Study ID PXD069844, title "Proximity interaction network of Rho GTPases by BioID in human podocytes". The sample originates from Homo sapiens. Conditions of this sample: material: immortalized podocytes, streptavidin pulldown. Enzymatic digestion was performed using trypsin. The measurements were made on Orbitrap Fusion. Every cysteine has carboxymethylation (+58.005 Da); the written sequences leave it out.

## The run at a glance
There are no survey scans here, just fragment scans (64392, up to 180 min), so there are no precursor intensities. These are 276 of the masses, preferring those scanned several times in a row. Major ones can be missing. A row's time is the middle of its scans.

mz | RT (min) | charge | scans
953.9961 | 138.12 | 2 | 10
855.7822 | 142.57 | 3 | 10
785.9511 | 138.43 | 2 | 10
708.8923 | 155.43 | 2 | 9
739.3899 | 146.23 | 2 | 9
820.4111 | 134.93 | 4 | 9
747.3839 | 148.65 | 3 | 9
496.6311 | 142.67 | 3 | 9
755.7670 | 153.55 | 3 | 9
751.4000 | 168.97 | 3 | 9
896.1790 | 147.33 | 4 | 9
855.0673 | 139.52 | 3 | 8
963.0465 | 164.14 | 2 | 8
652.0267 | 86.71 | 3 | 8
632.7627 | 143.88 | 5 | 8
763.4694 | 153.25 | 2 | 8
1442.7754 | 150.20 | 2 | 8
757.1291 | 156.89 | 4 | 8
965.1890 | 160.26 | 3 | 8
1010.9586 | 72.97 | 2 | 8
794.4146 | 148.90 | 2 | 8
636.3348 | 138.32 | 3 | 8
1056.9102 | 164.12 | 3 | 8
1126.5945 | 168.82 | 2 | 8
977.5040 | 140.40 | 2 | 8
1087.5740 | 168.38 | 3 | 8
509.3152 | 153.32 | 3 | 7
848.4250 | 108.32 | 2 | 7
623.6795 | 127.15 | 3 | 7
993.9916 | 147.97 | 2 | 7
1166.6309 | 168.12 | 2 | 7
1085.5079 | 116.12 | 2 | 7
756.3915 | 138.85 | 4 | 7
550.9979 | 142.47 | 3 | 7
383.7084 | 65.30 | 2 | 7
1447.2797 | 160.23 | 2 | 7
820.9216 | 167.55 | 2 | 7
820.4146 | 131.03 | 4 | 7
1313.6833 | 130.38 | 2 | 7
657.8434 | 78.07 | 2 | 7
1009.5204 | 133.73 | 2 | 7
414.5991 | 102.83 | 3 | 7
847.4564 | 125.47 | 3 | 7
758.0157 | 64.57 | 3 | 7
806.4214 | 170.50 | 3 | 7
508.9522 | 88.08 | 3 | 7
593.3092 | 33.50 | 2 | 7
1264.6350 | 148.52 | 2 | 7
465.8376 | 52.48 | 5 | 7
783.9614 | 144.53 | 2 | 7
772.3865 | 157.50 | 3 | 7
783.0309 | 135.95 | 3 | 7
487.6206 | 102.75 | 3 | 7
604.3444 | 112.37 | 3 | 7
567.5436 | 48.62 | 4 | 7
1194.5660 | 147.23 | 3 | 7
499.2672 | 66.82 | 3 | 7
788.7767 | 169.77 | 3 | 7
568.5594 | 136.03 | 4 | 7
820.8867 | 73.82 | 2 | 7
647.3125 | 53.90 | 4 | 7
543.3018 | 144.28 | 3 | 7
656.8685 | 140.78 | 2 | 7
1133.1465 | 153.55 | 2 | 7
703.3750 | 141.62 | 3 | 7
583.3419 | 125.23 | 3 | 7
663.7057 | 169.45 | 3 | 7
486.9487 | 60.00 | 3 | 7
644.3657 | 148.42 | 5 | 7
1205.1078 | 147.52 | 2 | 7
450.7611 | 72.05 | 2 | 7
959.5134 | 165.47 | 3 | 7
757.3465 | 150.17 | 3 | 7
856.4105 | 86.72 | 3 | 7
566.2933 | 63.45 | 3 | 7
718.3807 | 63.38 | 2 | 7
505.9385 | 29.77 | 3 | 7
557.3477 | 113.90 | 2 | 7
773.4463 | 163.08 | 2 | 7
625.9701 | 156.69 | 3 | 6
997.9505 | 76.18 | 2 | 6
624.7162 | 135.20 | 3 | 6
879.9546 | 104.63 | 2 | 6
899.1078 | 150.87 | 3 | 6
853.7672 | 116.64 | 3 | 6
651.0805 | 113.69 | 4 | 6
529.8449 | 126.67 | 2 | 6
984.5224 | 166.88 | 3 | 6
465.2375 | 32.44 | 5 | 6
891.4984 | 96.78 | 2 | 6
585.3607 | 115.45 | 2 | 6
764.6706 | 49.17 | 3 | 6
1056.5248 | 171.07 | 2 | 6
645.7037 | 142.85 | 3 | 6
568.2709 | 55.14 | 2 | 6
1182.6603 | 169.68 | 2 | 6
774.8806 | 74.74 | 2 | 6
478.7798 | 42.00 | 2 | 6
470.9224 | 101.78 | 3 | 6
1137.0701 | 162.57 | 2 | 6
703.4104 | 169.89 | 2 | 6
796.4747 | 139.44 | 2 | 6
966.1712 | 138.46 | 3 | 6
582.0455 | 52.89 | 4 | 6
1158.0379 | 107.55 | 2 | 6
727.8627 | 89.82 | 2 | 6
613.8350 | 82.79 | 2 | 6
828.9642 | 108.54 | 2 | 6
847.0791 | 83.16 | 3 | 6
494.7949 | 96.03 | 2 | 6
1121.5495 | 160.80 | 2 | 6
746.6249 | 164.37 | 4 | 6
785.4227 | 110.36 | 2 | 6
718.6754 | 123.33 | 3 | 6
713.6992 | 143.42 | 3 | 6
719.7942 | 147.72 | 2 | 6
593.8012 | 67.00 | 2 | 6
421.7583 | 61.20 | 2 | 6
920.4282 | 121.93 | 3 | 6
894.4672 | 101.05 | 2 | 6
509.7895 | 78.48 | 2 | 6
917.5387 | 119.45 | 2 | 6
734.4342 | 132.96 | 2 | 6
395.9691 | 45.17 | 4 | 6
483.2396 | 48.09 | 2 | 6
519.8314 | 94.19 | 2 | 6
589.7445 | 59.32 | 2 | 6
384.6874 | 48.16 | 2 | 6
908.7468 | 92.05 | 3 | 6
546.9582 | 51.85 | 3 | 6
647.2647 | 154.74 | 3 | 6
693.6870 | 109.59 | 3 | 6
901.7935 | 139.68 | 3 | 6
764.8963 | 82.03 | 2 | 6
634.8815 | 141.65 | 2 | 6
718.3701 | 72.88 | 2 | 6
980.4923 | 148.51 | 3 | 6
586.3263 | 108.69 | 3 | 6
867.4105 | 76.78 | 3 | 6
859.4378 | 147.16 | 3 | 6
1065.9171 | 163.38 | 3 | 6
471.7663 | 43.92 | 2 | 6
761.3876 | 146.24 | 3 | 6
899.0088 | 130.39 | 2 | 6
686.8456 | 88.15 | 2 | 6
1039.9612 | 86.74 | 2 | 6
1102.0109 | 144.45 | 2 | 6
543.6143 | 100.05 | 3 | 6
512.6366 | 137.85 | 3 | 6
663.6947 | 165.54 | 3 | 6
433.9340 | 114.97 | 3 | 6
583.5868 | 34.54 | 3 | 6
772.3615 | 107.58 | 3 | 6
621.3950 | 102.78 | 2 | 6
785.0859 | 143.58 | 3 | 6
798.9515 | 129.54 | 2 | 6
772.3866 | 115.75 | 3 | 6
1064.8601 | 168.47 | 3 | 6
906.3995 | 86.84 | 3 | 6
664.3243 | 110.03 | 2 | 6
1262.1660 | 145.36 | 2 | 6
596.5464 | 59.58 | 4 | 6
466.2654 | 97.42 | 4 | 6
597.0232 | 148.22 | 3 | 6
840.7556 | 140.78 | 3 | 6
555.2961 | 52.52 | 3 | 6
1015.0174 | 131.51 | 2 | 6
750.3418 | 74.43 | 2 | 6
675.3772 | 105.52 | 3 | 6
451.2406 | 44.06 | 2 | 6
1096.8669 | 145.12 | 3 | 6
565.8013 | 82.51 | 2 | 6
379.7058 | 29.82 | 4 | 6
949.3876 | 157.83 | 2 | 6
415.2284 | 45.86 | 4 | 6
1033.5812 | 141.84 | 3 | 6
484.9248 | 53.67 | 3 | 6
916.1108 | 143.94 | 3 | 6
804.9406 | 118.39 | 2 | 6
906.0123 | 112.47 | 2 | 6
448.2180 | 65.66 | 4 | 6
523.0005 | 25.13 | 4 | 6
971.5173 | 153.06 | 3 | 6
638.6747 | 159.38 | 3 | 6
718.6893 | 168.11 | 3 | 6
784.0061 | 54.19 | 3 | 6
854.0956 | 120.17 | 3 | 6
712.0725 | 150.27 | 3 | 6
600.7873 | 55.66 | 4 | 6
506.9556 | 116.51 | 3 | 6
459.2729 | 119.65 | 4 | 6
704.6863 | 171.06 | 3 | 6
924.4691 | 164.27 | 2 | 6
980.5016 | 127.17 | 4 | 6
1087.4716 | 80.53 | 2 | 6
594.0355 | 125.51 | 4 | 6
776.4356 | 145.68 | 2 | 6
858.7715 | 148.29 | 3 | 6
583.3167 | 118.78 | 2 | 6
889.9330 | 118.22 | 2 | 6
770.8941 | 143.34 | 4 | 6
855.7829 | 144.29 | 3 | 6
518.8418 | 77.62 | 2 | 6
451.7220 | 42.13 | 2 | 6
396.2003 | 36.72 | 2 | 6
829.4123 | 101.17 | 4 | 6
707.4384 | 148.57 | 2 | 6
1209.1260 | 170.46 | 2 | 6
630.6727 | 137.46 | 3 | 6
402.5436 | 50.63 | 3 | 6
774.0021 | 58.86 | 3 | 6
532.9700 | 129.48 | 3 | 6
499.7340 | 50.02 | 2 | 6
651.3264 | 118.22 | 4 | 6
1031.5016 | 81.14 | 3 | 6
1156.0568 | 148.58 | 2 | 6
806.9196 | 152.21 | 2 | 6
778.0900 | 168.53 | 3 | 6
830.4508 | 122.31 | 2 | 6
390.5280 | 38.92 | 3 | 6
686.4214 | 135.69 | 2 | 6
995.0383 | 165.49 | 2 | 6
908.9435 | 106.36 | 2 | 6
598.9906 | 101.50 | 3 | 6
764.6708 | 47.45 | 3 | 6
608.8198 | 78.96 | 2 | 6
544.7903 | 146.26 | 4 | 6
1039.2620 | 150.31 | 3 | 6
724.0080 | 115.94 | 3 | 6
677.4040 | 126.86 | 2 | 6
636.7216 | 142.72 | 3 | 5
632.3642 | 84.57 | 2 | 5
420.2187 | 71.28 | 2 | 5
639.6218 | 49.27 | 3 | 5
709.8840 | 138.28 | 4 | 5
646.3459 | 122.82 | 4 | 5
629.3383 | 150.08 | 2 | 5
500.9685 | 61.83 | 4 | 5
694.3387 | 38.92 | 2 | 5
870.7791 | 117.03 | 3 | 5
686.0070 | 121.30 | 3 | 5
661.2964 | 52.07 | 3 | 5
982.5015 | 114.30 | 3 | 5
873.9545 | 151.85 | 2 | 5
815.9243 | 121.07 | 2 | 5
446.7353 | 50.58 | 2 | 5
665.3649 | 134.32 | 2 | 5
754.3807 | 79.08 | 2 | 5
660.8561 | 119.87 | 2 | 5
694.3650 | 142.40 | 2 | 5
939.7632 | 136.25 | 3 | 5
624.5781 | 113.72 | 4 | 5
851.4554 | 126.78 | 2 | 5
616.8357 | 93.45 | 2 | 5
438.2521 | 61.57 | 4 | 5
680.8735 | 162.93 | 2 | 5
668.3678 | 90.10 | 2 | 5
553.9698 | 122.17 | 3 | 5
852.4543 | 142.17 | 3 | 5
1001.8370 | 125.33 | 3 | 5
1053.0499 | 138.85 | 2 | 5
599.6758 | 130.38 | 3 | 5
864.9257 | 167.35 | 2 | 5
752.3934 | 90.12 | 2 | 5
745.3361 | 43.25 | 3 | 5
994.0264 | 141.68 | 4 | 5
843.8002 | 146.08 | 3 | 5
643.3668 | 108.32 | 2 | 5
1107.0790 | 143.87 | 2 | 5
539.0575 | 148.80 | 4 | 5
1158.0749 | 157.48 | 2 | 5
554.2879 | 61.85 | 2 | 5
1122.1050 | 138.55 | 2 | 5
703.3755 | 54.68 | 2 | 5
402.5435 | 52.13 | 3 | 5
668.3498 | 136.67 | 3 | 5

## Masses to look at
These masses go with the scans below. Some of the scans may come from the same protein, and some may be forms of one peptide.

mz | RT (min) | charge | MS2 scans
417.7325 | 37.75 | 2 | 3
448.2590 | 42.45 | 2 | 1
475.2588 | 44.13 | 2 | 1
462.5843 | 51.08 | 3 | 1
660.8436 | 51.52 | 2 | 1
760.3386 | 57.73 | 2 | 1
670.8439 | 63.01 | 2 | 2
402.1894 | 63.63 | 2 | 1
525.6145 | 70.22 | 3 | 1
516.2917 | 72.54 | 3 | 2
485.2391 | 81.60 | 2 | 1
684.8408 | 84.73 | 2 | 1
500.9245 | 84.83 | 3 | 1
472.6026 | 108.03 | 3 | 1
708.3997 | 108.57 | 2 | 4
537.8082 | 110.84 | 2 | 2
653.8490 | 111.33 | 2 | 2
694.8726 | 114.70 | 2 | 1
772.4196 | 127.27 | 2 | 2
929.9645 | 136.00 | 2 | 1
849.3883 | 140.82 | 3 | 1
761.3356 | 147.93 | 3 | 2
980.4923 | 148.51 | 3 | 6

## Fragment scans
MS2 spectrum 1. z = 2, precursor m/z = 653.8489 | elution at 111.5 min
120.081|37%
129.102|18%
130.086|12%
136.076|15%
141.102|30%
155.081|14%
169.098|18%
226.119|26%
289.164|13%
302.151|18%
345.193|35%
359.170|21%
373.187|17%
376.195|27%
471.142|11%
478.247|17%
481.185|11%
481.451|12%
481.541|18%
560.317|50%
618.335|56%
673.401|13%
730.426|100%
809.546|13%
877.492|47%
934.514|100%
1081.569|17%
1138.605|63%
Matched peaks:
m/z 934.514: y10
m/z 730.426: y8
m/z 1138.605: y12
m/z 618.335: y13++
m/z 560.317: y6
m/z 877.492: y9
m/z 120.081: immonium F
m/z 345.193: a4
m/z 141.102: a2
m/z 376.195: y4
m/z 226.119: b3
m/z 359.170: y4-NH3
m/z 169.098: b2
m/z 302.151: PGF internal
m/z 373.187: b4
m/z 155.081: PG internal
m/z 673.401: y7
m/z 289.164: y3
Top hit: APGFGFGIAISGGR
Confidence: firm
Protein: Tight junction protein 1 (TJP1, Q07157)

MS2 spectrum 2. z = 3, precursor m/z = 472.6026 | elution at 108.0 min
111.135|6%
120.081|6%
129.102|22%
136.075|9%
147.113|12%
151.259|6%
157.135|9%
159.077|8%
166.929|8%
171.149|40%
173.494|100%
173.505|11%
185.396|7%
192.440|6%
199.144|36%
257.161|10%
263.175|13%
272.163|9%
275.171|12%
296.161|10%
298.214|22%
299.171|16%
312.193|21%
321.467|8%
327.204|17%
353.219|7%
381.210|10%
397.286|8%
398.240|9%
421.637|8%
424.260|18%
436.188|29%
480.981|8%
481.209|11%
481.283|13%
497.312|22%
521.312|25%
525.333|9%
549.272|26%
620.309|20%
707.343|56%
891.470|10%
Matched peaks:
m/z 707.343: y6
m/z 171.149: a2
m/z 199.144: b2
m/z 436.188: y3
m/z 549.272: y4
m/z 129.102: y1-H2O
m/z 298.214: b3
m/z 620.309: y5
m/z 327.204: VVQ internal
m/z 299.171: VQA internal
m/z 275.171: y2
m/z 147.113: y1
m/z 257.161: y2-H2O
m/z 891.470: y8
m/z 272.163: AIS internal
m/z 525.333: b5
m/z 398.240: VVQA internal
m/z 397.286: b4
Top hit: VVVVQAISALCQK
Confidence: firm
Protein: Coatomer subunit gamma-2 (COPG2, Q9UBF2) (or a close relative)

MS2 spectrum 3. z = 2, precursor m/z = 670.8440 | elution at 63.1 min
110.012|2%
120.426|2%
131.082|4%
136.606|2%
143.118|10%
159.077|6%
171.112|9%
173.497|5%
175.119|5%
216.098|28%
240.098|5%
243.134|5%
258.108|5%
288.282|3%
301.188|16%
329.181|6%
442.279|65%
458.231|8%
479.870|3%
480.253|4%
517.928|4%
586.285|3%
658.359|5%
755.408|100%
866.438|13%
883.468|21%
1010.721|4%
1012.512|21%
Matched peaks:
m/z 755.408: y7
m/z 442.279: y4
m/z 216.098: b3
m/z 1012.512: y9
m/z 883.468: y8
m/z 301.188: a4
m/z 866.438: y8-NH3
m/z 143.118: GL-CO internal
m/z 171.112: GL internal
m/z 458.231: b5
m/z 329.181: b4
m/z 159.077: b2
m/z 258.108: EQ internal
m/z 658.359: y6
m/z 240.098: EQ-H2O internal
m/z 175.119: y1
m/z 243.134: LE internal
m/z 131.082: a2
m/z 586.285: b6
Top hit: SAGLEQPTDPVAR
Confidence: firm
Protein: Transforming acidic coiled-coil-containing protein 1 (TACC1, O75410)

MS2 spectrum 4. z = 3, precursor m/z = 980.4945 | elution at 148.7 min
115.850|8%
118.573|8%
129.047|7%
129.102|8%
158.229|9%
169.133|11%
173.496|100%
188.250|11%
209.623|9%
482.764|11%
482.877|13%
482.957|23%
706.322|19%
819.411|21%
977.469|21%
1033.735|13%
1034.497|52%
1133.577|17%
Matched peaks:
m/z 1034.497: y10
m/z 977.469: y9
m/z 819.411: y7
m/z 706.322: y6
m/z 1133.577: y11
Top hit: ELLTEFGYKGEETPVIVGSALCALEGR
Confidence: tentative
Protein: Elongation factor Tu, mitochondrial (TUFM, P49411), if the peptide is right

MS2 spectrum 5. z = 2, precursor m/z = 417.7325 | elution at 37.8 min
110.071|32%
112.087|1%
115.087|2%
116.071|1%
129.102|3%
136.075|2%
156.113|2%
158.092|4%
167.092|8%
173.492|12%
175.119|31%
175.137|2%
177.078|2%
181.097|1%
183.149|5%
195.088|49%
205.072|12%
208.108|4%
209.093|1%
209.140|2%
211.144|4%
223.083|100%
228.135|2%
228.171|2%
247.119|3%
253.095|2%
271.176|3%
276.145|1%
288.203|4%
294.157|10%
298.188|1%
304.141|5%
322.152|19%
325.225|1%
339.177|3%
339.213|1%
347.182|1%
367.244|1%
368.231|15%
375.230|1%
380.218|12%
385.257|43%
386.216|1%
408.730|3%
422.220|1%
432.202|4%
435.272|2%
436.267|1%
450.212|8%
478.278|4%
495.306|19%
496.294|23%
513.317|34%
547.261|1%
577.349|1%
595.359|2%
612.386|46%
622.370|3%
Matched peaks:
m/z 223.083: b2
m/z 195.088: a2
m/z 612.386: y5
m/z 385.257: y3
m/z 513.317: y4
m/z 110.071: immonium H
m/z 175.119: y1
m/z 496.294: y4-NH3
m/z 322.152: b3
m/z 495.306: y4-H2O
m/z 368.231: y3-NH3
m/z 205.072: b2-H2O
m/z 294.157: a3
m/z 450.212: b4
m/z 183.149: PI-CO internal
m/z 304.141: b3-H2O
m/z 158.092: y1-NH3
m/z 211.144: PI internal
m/z 288.203: y2
m/z 432.202: b4-H2O
m/z 408.730: p-H2O++
m/z 271.176: y2-NH3
m/z 228.135: VQ internal
m/z 595.359: y5-NH3
m/z 367.244: y3-H2O
m/z 112.087: immonium R-NH3
m/z 375.230: y6++
m/z 547.261: b5
Top hit: [Formyl]-GHVQPIR
Confidence: good
Protein: Small ribosomal subunit protein eS26 (RPS26, P62854) (or a close relative)

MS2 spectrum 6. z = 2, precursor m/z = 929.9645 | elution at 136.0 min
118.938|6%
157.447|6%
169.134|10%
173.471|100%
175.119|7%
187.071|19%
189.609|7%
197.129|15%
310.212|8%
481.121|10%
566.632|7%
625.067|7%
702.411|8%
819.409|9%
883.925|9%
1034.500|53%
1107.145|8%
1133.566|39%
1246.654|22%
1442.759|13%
Matched peaks:
m/z 1034.500: y10
m/z 1133.566: y11
m/z 1246.654: y12
m/z 187.071: b2
m/z 197.129: PV internal
m/z 1442.759: y14
m/z 169.134: PV-CO internal
m/z 819.409: y7
m/z 310.212: PVI internal
m/z 175.119: y1
Top hit: GEETPVIVGSALCALEGR
Confidence: good
Protein: Elongation factor Tu, mitochondrial (TUFM, P49411)

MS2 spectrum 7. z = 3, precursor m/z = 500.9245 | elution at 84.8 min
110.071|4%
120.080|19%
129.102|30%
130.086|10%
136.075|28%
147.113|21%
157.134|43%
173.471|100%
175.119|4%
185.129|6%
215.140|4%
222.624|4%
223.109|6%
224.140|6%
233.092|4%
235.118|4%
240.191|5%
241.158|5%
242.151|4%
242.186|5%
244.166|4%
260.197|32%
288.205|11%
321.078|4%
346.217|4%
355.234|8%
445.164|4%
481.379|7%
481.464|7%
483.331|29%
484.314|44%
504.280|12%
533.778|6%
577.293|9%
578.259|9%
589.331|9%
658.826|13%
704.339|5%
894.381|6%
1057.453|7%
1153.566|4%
Matched peaks:
m/z 157.134: a2
m/z 260.197: y2
m/z 129.102: y1-H2O
m/z 136.075: immonium Y
m/z 147.113: y1
m/z 120.080: immonium F
m/z 658.826: y11++
m/z 130.086: y1-NH3
m/z 577.293: y10++
m/z 589.331: y5
m/z 185.129: b2
m/z 533.778: y9++
m/z 242.186: y2-H2O
m/z 704.339: y6
m/z 1153.566: y10
Top hit: AIYSSFKDDVDLK
Confidence: firm
Protein: Kin of IRRE-like protein 1 (KIRREL1, Q96J84)

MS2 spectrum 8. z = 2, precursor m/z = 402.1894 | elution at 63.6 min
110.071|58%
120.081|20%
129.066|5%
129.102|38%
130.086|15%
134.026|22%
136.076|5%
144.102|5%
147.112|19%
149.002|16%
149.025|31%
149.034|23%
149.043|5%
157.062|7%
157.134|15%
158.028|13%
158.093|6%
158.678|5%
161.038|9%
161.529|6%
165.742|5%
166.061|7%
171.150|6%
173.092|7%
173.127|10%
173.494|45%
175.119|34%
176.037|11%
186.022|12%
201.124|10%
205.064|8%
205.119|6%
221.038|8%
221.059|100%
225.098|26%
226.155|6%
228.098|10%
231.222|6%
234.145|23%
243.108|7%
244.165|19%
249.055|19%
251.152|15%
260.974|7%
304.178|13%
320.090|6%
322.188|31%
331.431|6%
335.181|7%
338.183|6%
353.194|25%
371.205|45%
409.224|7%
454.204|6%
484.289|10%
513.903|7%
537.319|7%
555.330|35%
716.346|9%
Matched peaks:
m/z 221.059: a2
m/z 110.071: immonium H
m/z 371.205: y3
m/z 129.102: y1-H2O
m/z 555.330: y5
m/z 322.188: AIH internal
m/z 353.194: y3-H2O
m/z 234.145: y2
m/z 147.112: y1
m/z 249.055: b2
m/z 130.086: y1-NH3
m/z 484.289: y4
m/z 716.346: y6
m/z 537.319: y5-H2O
m/z 409.224: AIHS internal
m/z 338.183: IHS internal
m/z 320.090: b3
Top hit: SCAIHSK
Confidence: firm
Protein: Small ribosomal subunit protein eS26 (RPS26, P62854) (or a close relative)

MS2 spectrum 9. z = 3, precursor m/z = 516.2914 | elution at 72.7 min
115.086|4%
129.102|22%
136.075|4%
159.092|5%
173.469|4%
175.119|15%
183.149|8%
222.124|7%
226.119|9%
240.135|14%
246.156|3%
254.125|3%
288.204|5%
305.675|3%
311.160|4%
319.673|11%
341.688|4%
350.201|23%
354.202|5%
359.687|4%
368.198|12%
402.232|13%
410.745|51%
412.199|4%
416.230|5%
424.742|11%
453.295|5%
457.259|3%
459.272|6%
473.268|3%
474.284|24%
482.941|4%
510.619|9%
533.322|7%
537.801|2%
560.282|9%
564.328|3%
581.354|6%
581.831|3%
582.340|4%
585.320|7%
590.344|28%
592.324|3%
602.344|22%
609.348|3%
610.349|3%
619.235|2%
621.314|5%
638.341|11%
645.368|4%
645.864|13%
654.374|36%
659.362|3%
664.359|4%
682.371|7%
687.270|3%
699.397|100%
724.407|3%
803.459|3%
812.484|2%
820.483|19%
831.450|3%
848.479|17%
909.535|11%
Matched peaks:
m/z 699.397: y5
m/z 654.374: y10++
m/z 590.344: y9++
m/z 474.284: y3
m/z 350.201: y5++
m/z 602.344: y4
m/z 820.483: a7
m/z 848.479: b7
m/z 175.119: y1
m/z 240.135: b2
m/z 645.864: y10-NH3++
m/z 368.198: b3
m/z 424.742: b7++
m/z 319.673: b5++
m/z 638.341: b5
m/z 909.535: y7
m/z 226.119: PQ internal
m/z 510.619: p-NH3+++
m/z 222.124: b2-H2O
m/z 533.322: y8++
m/z 682.371: y5-NH3
m/z 585.320: y4-NH3
m/z 621.314: b5-NH3
m/z 416.230: b7-NH3++
m/z 159.092: immonium W
m/z 288.204: y2
m/z 341.688: y5-NH3++
m/z 311.160: b5-NH3++
m/z 359.687: b6-NH3++
m/z 412.199: PQW internal
m/z 610.349: a5
m/z 457.259: y3-NH3
m/z 473.268: b8++
m/z 581.831: y9-NH3++
m/z 831.450: b7-NH3
m/z 812.484: y6
Top hit: [Gln->pyro-Glu]-QKQNRPIPQWIR
Confidence: firm
Protein: Putative ribosomal protein eL39-like 5 (RPL39P5, Q59GN2) (or a close relative)

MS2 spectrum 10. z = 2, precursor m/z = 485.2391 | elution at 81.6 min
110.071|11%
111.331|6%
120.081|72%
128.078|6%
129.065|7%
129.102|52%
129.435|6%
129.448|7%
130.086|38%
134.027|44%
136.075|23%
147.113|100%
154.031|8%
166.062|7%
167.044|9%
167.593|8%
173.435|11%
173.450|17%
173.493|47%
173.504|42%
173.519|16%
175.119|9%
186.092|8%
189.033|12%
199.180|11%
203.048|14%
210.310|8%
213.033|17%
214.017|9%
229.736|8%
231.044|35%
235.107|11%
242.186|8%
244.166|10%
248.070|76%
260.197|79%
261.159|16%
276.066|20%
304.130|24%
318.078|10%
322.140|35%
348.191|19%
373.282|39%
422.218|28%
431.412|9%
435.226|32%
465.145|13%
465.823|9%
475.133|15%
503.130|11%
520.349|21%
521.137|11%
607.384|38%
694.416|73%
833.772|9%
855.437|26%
Matched peaks:
m/z 147.113: y1
m/z 260.197: y2
m/z 248.070: a2
m/z 694.416: y6
m/z 120.081: immonium F
m/z 129.102: y1-H2O
m/z 373.282: y3
m/z 607.384: y5
m/z 130.086: y1-NH3
m/z 322.140: SSF internal
m/z 435.226: SSFL internal
m/z 855.437: y7
m/z 304.130: SSF-H2O internal
m/z 520.349: y4
m/z 276.066: b2
m/z 348.191: SFL internal
m/z 261.159: FL internal
m/z 235.107: SF internal
m/z 242.186: y2-H2O
Top hit: NCSSFLIK
Confidence: firm
Protein: Large ribosomal subunit protein eL28 (RPL28, P46779)

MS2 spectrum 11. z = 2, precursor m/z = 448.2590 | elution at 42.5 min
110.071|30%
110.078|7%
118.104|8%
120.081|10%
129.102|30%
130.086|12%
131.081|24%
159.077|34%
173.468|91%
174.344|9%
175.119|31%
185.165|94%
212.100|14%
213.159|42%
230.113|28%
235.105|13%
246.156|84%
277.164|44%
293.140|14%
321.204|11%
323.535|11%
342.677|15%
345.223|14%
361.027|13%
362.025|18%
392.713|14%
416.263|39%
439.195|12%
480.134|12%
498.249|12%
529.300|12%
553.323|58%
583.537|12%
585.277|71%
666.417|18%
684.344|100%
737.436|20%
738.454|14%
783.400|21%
Matched peaks:
m/z 553.323: y5
m/z 277.164: y5++
m/z 416.263: y4
m/z 159.077: b2
m/z 175.119: y1
m/z 110.071: immonium H
m/z 230.113: b3
m/z 131.081: a2
m/z 737.436: y7
m/z 666.417: y6
m/z 345.223: y3
m/z 212.100: b3-H2O
Top hit: SAALHAGLR
Confidence: firm
Protein: Transforming acidic coiled-coil-containing protein 1 (TACC1, O75410)

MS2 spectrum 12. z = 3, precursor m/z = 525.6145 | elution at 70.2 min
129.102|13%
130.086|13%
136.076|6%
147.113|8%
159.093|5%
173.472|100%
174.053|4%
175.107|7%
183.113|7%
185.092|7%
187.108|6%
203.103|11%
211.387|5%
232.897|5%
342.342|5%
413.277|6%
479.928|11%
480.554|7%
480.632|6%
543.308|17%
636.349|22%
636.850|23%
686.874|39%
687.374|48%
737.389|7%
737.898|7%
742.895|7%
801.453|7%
Matched peaks:
m/z 687.374: y6-NH3
m/z 686.874: y11++
m/z 636.850: y10++ isotope
m/z 636.349: y10++
m/z 543.308: y9++
m/z 203.103: b2
m/z 185.092: b2-H2O
m/z 801.453: y7
m/z 175.107: a2
m/z 737.389: y12++
m/z 187.108: SV internal
m/z 159.093: immonium W
Top hit: TTTWQRPTLESVR
Confidence: good
Protein: E3 ubiquitin-protein ligase Itchy homolog (ITCH, Q96J02)

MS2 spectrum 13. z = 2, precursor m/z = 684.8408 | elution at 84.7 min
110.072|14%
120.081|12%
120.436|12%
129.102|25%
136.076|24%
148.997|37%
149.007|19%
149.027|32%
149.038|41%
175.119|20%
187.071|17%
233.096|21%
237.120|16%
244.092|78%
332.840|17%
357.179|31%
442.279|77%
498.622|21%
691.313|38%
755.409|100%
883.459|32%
Relative to scan 3, the neutral mass is about 27.99 Da heavier. Recurring here: scan 3's y1, y4, y7 and y8. Moved by the same mass: scan 3's b2 to 187.071, b3 to 244.092, b4 to 357.179.
Matched peaks:
m/z 755.409: y7
m/z 244.092: b3
m/z 442.279: y4
m/z 883.459: y8
m/z 357.179: b4
m/z 175.119: y1
m/z 187.071: b2
Top hit: [Formyl]-SAGLEQPTDPVAR
Confidence: fair
Other contenders: S[Formyl]AGLEQPTDPVAR - speculative
The peaks do not settle the modification site.
Protein: Transforming acidic coiled-coil-containing protein 1 (TACC1, O75410)

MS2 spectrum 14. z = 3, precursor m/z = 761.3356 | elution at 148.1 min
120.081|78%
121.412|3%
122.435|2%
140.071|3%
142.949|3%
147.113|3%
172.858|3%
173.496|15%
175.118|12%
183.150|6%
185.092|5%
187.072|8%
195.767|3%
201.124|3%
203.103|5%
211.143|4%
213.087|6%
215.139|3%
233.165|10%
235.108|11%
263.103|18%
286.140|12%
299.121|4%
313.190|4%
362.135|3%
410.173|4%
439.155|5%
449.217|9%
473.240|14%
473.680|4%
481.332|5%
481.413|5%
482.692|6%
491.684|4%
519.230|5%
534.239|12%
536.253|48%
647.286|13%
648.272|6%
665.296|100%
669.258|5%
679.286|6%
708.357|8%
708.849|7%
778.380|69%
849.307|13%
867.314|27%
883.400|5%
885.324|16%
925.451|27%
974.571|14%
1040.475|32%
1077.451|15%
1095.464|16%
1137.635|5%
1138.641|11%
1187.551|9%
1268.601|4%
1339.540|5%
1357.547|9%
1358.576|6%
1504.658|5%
Matched peaks:
m/z 665.296: y5
m/z 120.081: immonium F
m/z 778.380: y6
m/z 536.253: y4
m/z 1040.475: y8
m/z 925.451: y7
m/z 867.314: b8-H2O
m/z 263.103: FD internal
m/z 885.324: b8
m/z 1095.464: b10
m/z 1077.451: b10-H2O
m/z 473.240: PLFD internal
m/z 647.286: y5-H2O
m/z 175.118: y1
m/z 235.108: FD-CO internal
m/z 1187.551: y9
m/z 449.217: y3
m/z 1357.547: b12
m/z 679.286: b12++
m/z 648.272: y5-NH3
m/z 213.087: b2-H2O
m/z 183.150: PL-CO internal
m/z 482.692: b9-H2O++
m/z 1339.540: b12-H2O
m/z 185.092: SP internal
m/z 203.103: a2
m/z 519.230: y4-NH3
m/z 669.258: b6
m/z 211.143: PL internal
m/z 491.684: b9++
m/z 410.173: FDF internal
Top hit: ETEDGHESPLFDFIESCLR
Confidence: firm
Protein: Coatomer subunit gamma-2 (COPG2, Q9UBF2)

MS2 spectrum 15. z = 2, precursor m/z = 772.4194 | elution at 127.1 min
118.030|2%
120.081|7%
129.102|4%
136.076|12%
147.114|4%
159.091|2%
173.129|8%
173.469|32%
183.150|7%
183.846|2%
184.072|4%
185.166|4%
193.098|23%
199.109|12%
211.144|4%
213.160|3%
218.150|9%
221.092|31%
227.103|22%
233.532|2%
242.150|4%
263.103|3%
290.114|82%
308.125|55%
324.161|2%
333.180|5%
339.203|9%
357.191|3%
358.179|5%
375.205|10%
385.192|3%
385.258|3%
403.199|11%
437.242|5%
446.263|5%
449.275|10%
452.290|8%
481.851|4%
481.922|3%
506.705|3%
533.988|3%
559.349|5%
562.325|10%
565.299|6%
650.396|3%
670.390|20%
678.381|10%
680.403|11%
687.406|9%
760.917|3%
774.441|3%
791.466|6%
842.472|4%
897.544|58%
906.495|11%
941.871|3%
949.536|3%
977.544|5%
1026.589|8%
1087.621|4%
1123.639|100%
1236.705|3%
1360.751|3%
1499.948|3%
Matched peaks:
m/z 1123.639: b10
m/z 308.125: y2
m/z 562.325: b10++
m/z 173.129: a2
m/z 147.114: y1
m/z 129.102: y1-H2O
m/z 1236.705: b11
m/z 949.536: b8-H2O
m/z 159.091: immonium W
Top hit: TVHLTTWKVGLCK
Confidence: fair
Protein: Cysteinyl leukotriene receptor 2 (CYSLTR2, Q9NS75), if the peptide is right

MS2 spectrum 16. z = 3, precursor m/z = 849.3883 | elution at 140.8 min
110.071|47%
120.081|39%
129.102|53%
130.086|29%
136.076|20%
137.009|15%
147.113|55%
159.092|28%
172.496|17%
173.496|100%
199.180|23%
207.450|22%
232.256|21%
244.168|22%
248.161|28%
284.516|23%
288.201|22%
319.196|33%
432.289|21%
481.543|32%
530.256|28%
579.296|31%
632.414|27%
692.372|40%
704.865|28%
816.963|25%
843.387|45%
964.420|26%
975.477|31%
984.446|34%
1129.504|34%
Matched peaks:
m/z 147.113: y1
m/z 129.102: y1-H2O
m/z 110.071: immonium H
m/z 843.387: p-NH3+++
m/z 692.372: b7
m/z 120.081: immonium F
m/z 1129.504: b10
m/z 319.196: y3
m/z 579.296: b6
m/z 130.086: y1-NH3
m/z 248.161: y2
m/z 530.256: y9++
m/z 964.420: b9-H2O
m/z 432.289: y4
Top hit: EAGLAHLCEFIEDCEHTVLATK isolated at M+1
Confidence: good
Protein: Coatomer subunit gamma-2 (COPG2, Q9UBF2)

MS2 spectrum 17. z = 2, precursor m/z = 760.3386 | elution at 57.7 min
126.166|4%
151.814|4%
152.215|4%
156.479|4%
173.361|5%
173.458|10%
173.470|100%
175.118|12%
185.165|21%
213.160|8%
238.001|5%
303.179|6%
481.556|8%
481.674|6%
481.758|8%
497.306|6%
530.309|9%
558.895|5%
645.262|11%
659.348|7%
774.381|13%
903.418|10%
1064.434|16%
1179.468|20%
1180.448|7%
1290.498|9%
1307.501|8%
Matched peaks:
m/z 185.165: a2
m/z 1179.468: y9
m/z 1064.434: y8
m/z 774.381: y6
m/z 175.118: y1
m/z 645.262: y10-H2O++
m/z 903.418: y7
m/z 1290.498: y10-NH3
m/z 530.309: y4
m/z 213.160: b2
m/z 1307.501: y10
m/z 659.348: y5
m/z 303.179: y2
Top hit: VIQDCEDENIQR
Confidence: firm
Protein: Integrin alpha-1 (ITGA1, P56199)

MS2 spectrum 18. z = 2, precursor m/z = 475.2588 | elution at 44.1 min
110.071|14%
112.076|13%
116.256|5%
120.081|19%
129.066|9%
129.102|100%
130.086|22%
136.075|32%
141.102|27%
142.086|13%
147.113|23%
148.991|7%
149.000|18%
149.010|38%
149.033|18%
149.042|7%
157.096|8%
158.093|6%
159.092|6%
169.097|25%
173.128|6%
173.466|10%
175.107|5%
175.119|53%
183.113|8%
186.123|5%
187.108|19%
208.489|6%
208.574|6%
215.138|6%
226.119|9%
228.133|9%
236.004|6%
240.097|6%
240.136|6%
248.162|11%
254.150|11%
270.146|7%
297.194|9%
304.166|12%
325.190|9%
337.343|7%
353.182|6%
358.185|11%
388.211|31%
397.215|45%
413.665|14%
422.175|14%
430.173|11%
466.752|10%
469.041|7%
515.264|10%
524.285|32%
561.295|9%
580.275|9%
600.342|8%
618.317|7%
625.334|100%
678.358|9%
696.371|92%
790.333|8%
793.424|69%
Matched peaks:
m/z 129.102: a1
m/z 625.334: y5
m/z 696.371: y6
m/z 793.424: y7
m/z 175.119: y1
m/z 397.215: y7++
m/z 524.285: y4
m/z 136.075: immonium Y
m/z 388.211: y7-H2O++
m/z 141.102: PA-CO internal
m/z 169.097: PA internal
m/z 304.166: y5-H2O++
m/z 254.150: b2
m/z 466.752: p-NH3++
m/z 325.190: b3
m/z 297.194: a3
m/z 678.358: y6-H2O
m/z 157.096: b1
m/z 270.146: PAT internal
m/z 158.093: y1-NH3
Top hit: [Formyl]-KPATSYVR
Confidence: good
Other contenders: K[Formyl]PATSYVR - speculative
The peaks do not settle the modification site.
Protein: Large ribosomal subunit protein eL28 (RPL28, P46779)

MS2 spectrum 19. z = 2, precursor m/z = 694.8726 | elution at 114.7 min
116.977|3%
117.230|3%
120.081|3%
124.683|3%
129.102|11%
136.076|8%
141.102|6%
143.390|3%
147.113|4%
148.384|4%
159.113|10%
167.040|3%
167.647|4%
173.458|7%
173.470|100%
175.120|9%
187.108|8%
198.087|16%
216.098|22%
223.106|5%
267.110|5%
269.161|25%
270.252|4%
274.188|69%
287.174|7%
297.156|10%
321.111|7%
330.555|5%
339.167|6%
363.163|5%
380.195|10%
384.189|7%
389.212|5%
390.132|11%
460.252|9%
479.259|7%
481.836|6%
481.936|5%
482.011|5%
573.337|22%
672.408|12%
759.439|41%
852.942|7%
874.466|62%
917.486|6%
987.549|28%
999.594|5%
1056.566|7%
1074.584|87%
Matched peaks:
m/z 1074.584: y10
m/z 274.188: y2
m/z 874.466: y8
m/z 759.439: y7
m/z 987.549: y9
m/z 573.337: y5
m/z 216.098: b3
m/z 198.087: b3-H2O
m/z 672.408: y6
m/z 159.113: SV-CO internal
m/z 297.156: b4-H2O
m/z 175.120: y1
m/z 460.252: y4
m/z 187.108: SV internal
m/z 1056.566: y10-H2O
m/z 384.189: b5-H2O
m/z 389.212: y3
Top hit: AGSVSLDSVLADVR
Confidence: firm
Protein: Formin-like protein 1 (FMNL1, O95466)

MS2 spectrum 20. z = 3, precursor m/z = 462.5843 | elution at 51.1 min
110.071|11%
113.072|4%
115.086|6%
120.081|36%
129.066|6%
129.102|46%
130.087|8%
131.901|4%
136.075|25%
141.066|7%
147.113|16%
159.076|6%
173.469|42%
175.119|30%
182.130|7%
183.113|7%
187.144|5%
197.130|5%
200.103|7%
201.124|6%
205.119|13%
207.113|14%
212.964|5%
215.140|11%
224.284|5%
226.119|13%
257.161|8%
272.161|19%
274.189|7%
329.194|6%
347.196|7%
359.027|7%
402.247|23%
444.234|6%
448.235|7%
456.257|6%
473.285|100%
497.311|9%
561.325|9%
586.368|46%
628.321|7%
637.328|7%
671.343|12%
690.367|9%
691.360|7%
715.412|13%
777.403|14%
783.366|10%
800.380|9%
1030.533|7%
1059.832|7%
Matched peaks:
m/z 473.285: y4
m/z 586.368: y5
m/z 175.119: y1
m/z 402.247: y3
m/z 715.412: y6
m/z 671.343: b6
m/z 800.380: b7
m/z 257.161: y2-NH3
m/z 274.189: y2
m/z 448.235: b8-H2O++
m/z 628.321: y11-NH3++
m/z 200.103: AQ internal
m/z 201.124: a2
m/z 456.257: y4-NH3
Top hit: LDKANEEIAQVR
Confidence: firm
Protein: Transforming acidic coiled-coil-containing protein 1 (TACC1, O75410)

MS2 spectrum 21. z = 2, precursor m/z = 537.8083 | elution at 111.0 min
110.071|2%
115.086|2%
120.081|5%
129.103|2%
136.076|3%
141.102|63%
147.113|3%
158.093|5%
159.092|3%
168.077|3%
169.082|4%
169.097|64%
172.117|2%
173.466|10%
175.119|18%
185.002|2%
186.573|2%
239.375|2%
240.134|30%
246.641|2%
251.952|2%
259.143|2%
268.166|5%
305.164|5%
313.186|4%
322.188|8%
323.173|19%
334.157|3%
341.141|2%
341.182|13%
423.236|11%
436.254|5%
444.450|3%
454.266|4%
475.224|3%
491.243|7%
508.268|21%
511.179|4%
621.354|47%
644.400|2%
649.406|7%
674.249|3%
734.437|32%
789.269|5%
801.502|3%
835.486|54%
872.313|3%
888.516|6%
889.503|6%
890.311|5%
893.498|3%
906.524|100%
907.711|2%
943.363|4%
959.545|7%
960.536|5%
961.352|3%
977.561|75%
Matched peaks:
m/z 906.524: y7
m/z 977.561: y8
m/z 169.097: b2
m/z 141.102: a2
m/z 835.486: y6
m/z 621.354: y4
m/z 734.437: y5
m/z 240.134: b3
m/z 508.268: y3
m/z 323.173: b4-H2O
m/z 175.119: y1
m/z 341.182: b4
m/z 322.188: y2
m/z 959.545: y8-H2O
m/z 491.243: y3-NH3
m/z 888.516: y7-H2O
m/z 889.503: y7-NH3
m/z 158.093: y1-NH3
m/z 960.536: y8-NH3
m/z 120.081: immonium F
m/z 436.254: b5-H2O
m/z 305.164: y2-NH3
m/z 454.266: b5
m/z 313.186: a4
m/z 334.157: WF internal
m/z 159.092: immonium W
Top hit: PAATIIWFR
Confidence: firm
Protein: Kin of IRRE-like protein 1 (KIRREL1, Q96J84)

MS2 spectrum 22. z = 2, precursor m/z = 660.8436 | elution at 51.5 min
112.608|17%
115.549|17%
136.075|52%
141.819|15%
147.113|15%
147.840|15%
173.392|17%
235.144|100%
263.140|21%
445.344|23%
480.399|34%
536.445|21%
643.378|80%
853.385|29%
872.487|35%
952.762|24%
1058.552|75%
Matched peaks:
m/z 235.144: a2
m/z 643.378: y6
m/z 1058.552: y10
m/z 136.075: immonium Y
m/z 872.487: y8
m/z 263.140: b2
m/z 147.113: y1
Top hit: YVGETQPTGQIK
Confidence: good
Protein: Deoxynucleoside triphosphate triphosphohydrolase SAMHD1 (SAMHD1, Q9Y3Z3)

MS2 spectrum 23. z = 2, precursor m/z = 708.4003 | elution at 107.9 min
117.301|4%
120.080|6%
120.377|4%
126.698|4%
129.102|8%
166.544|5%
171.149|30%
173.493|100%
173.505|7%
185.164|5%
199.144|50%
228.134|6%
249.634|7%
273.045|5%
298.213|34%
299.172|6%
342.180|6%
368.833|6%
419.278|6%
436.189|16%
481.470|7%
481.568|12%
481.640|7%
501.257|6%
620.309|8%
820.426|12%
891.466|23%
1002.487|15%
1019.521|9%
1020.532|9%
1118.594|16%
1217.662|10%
The same neutral mass as scan 2, in a different charge state and at about the same time. The peaks in common include that scan's b2, b3, y3, y5 and y8.
Matched peaks:
m/z 199.144: b2
m/z 298.213: b3
m/z 171.149: a2
m/z 891.466: y8
m/z 1118.594: y10
m/z 436.189: y3
m/z 1002.487: y9-NH3
m/z 820.426: y7
m/z 1217.662: y11
m/z 1020.532: y9 isotope
m/z 1019.521: y9
m/z 620.309: y5
m/z 129.102: y1-H2O
m/z 228.134: VQ internal
m/z 501.257: y9-H2O++
m/z 299.172: VQA internal
Top hit: VVVVQAISALCQK
Confidence: firm
Protein: Coatomer subunit gamma-2 (COPG2, Q9UBF2) (or a close relative)

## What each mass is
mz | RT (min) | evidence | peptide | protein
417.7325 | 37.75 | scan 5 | [Formyl]-GHVQPIR | RPS26 (or a close relative)
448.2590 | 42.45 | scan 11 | SAALHAGLR | TACC1
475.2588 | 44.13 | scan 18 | [Formyl]-KPATSYVR (site uncertain) | RPL28
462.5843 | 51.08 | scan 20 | LDKANEEIAQVR | TACC1
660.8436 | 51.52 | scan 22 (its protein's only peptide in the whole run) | YVGETQPTGQIK | SAMHD1 (rests on one peptide)
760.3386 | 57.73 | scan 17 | VIQDCEDENIQR | ITGA1
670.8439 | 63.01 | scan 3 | SAGLEQPTDPVAR | TACC1
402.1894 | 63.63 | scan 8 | SCAIHSK | RPS26 (or a close relative)
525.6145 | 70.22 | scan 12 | TTTWQRPTLESVR | ITCH
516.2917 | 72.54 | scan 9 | [Gln->pyro-Glu]-QKQNRPIPQWIR | RPL39P5 (or a close relative)
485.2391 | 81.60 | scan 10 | NCSSFLIK | RPL28
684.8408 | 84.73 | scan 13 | [Formyl]-SAGLEQPTDPVAR (site uncertain) | TACC1
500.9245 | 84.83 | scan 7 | AIYSSFKDDVDLK | KIRREL1
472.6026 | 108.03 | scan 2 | VVVVQAISALCQK | COPG2 (or a close relative)
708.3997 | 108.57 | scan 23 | VVVVQAISALCQK | COPG2 (or a close relative)
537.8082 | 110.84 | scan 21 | PAATIIWFR | KIRREL1
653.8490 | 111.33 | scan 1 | APGFGFGIAISGGR | TJP1
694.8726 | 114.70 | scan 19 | AGSVSLDSVLADVR | FMNL1
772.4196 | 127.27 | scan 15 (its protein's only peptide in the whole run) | TVHLTTWKVGLCK (uncertain) | CYSLTR2, if the peptide is right (rests on one peptide)
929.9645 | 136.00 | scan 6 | GEETPVIVGSALCALEGR | TUFM
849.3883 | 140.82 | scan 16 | EAGLAHLCEFIEDCEHTVLATK isolated at M+1 | COPG2
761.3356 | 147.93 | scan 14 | ETEDGHESPLFDFIESCLR | COPG2
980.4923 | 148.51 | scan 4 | ELLTEFGYKGEETPVIVGSALCALEGR (uncertain) | TUFM, if the peptide is right

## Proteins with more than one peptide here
- Scans 2, 14, 16 and 23: 3 peptides of Coatomer subunit gamma-2 (COPG2, Q9UBF2). These scans cover residues 242-260, 377-389 and 433-454 of its 871 residues. 1 of the peptides could also come from a close relative.
- Scans 3, 11, 13 and 20: 3 peptides of Transforming acidic coiled-coil-containing protein 1 (TACC1, O75410). These scans cover residues 361-373, 741-752 and 759-767 of its 805 residues.
- Scans 5 and 8: 2 peptides of Small ribosomal subunit protein eS26 (RPS26, P62854). These scans cover residues 16-22 and 76-82 of its 115 residues. Each could also come from a close relative.
- Scans 7 and 21: 2 peptides of Kin of IRRE-like protein 1 (KIRREL1, Q96J84). These scans cover residues 150-158 and 570-582 of its 757 residues.
- Scans 10 and 18: 2 peptides of Large ribosomal subunit protein eL28 (RPL28, P46779). These scans cover residues 12-19 and 72-79 of its 137 residues.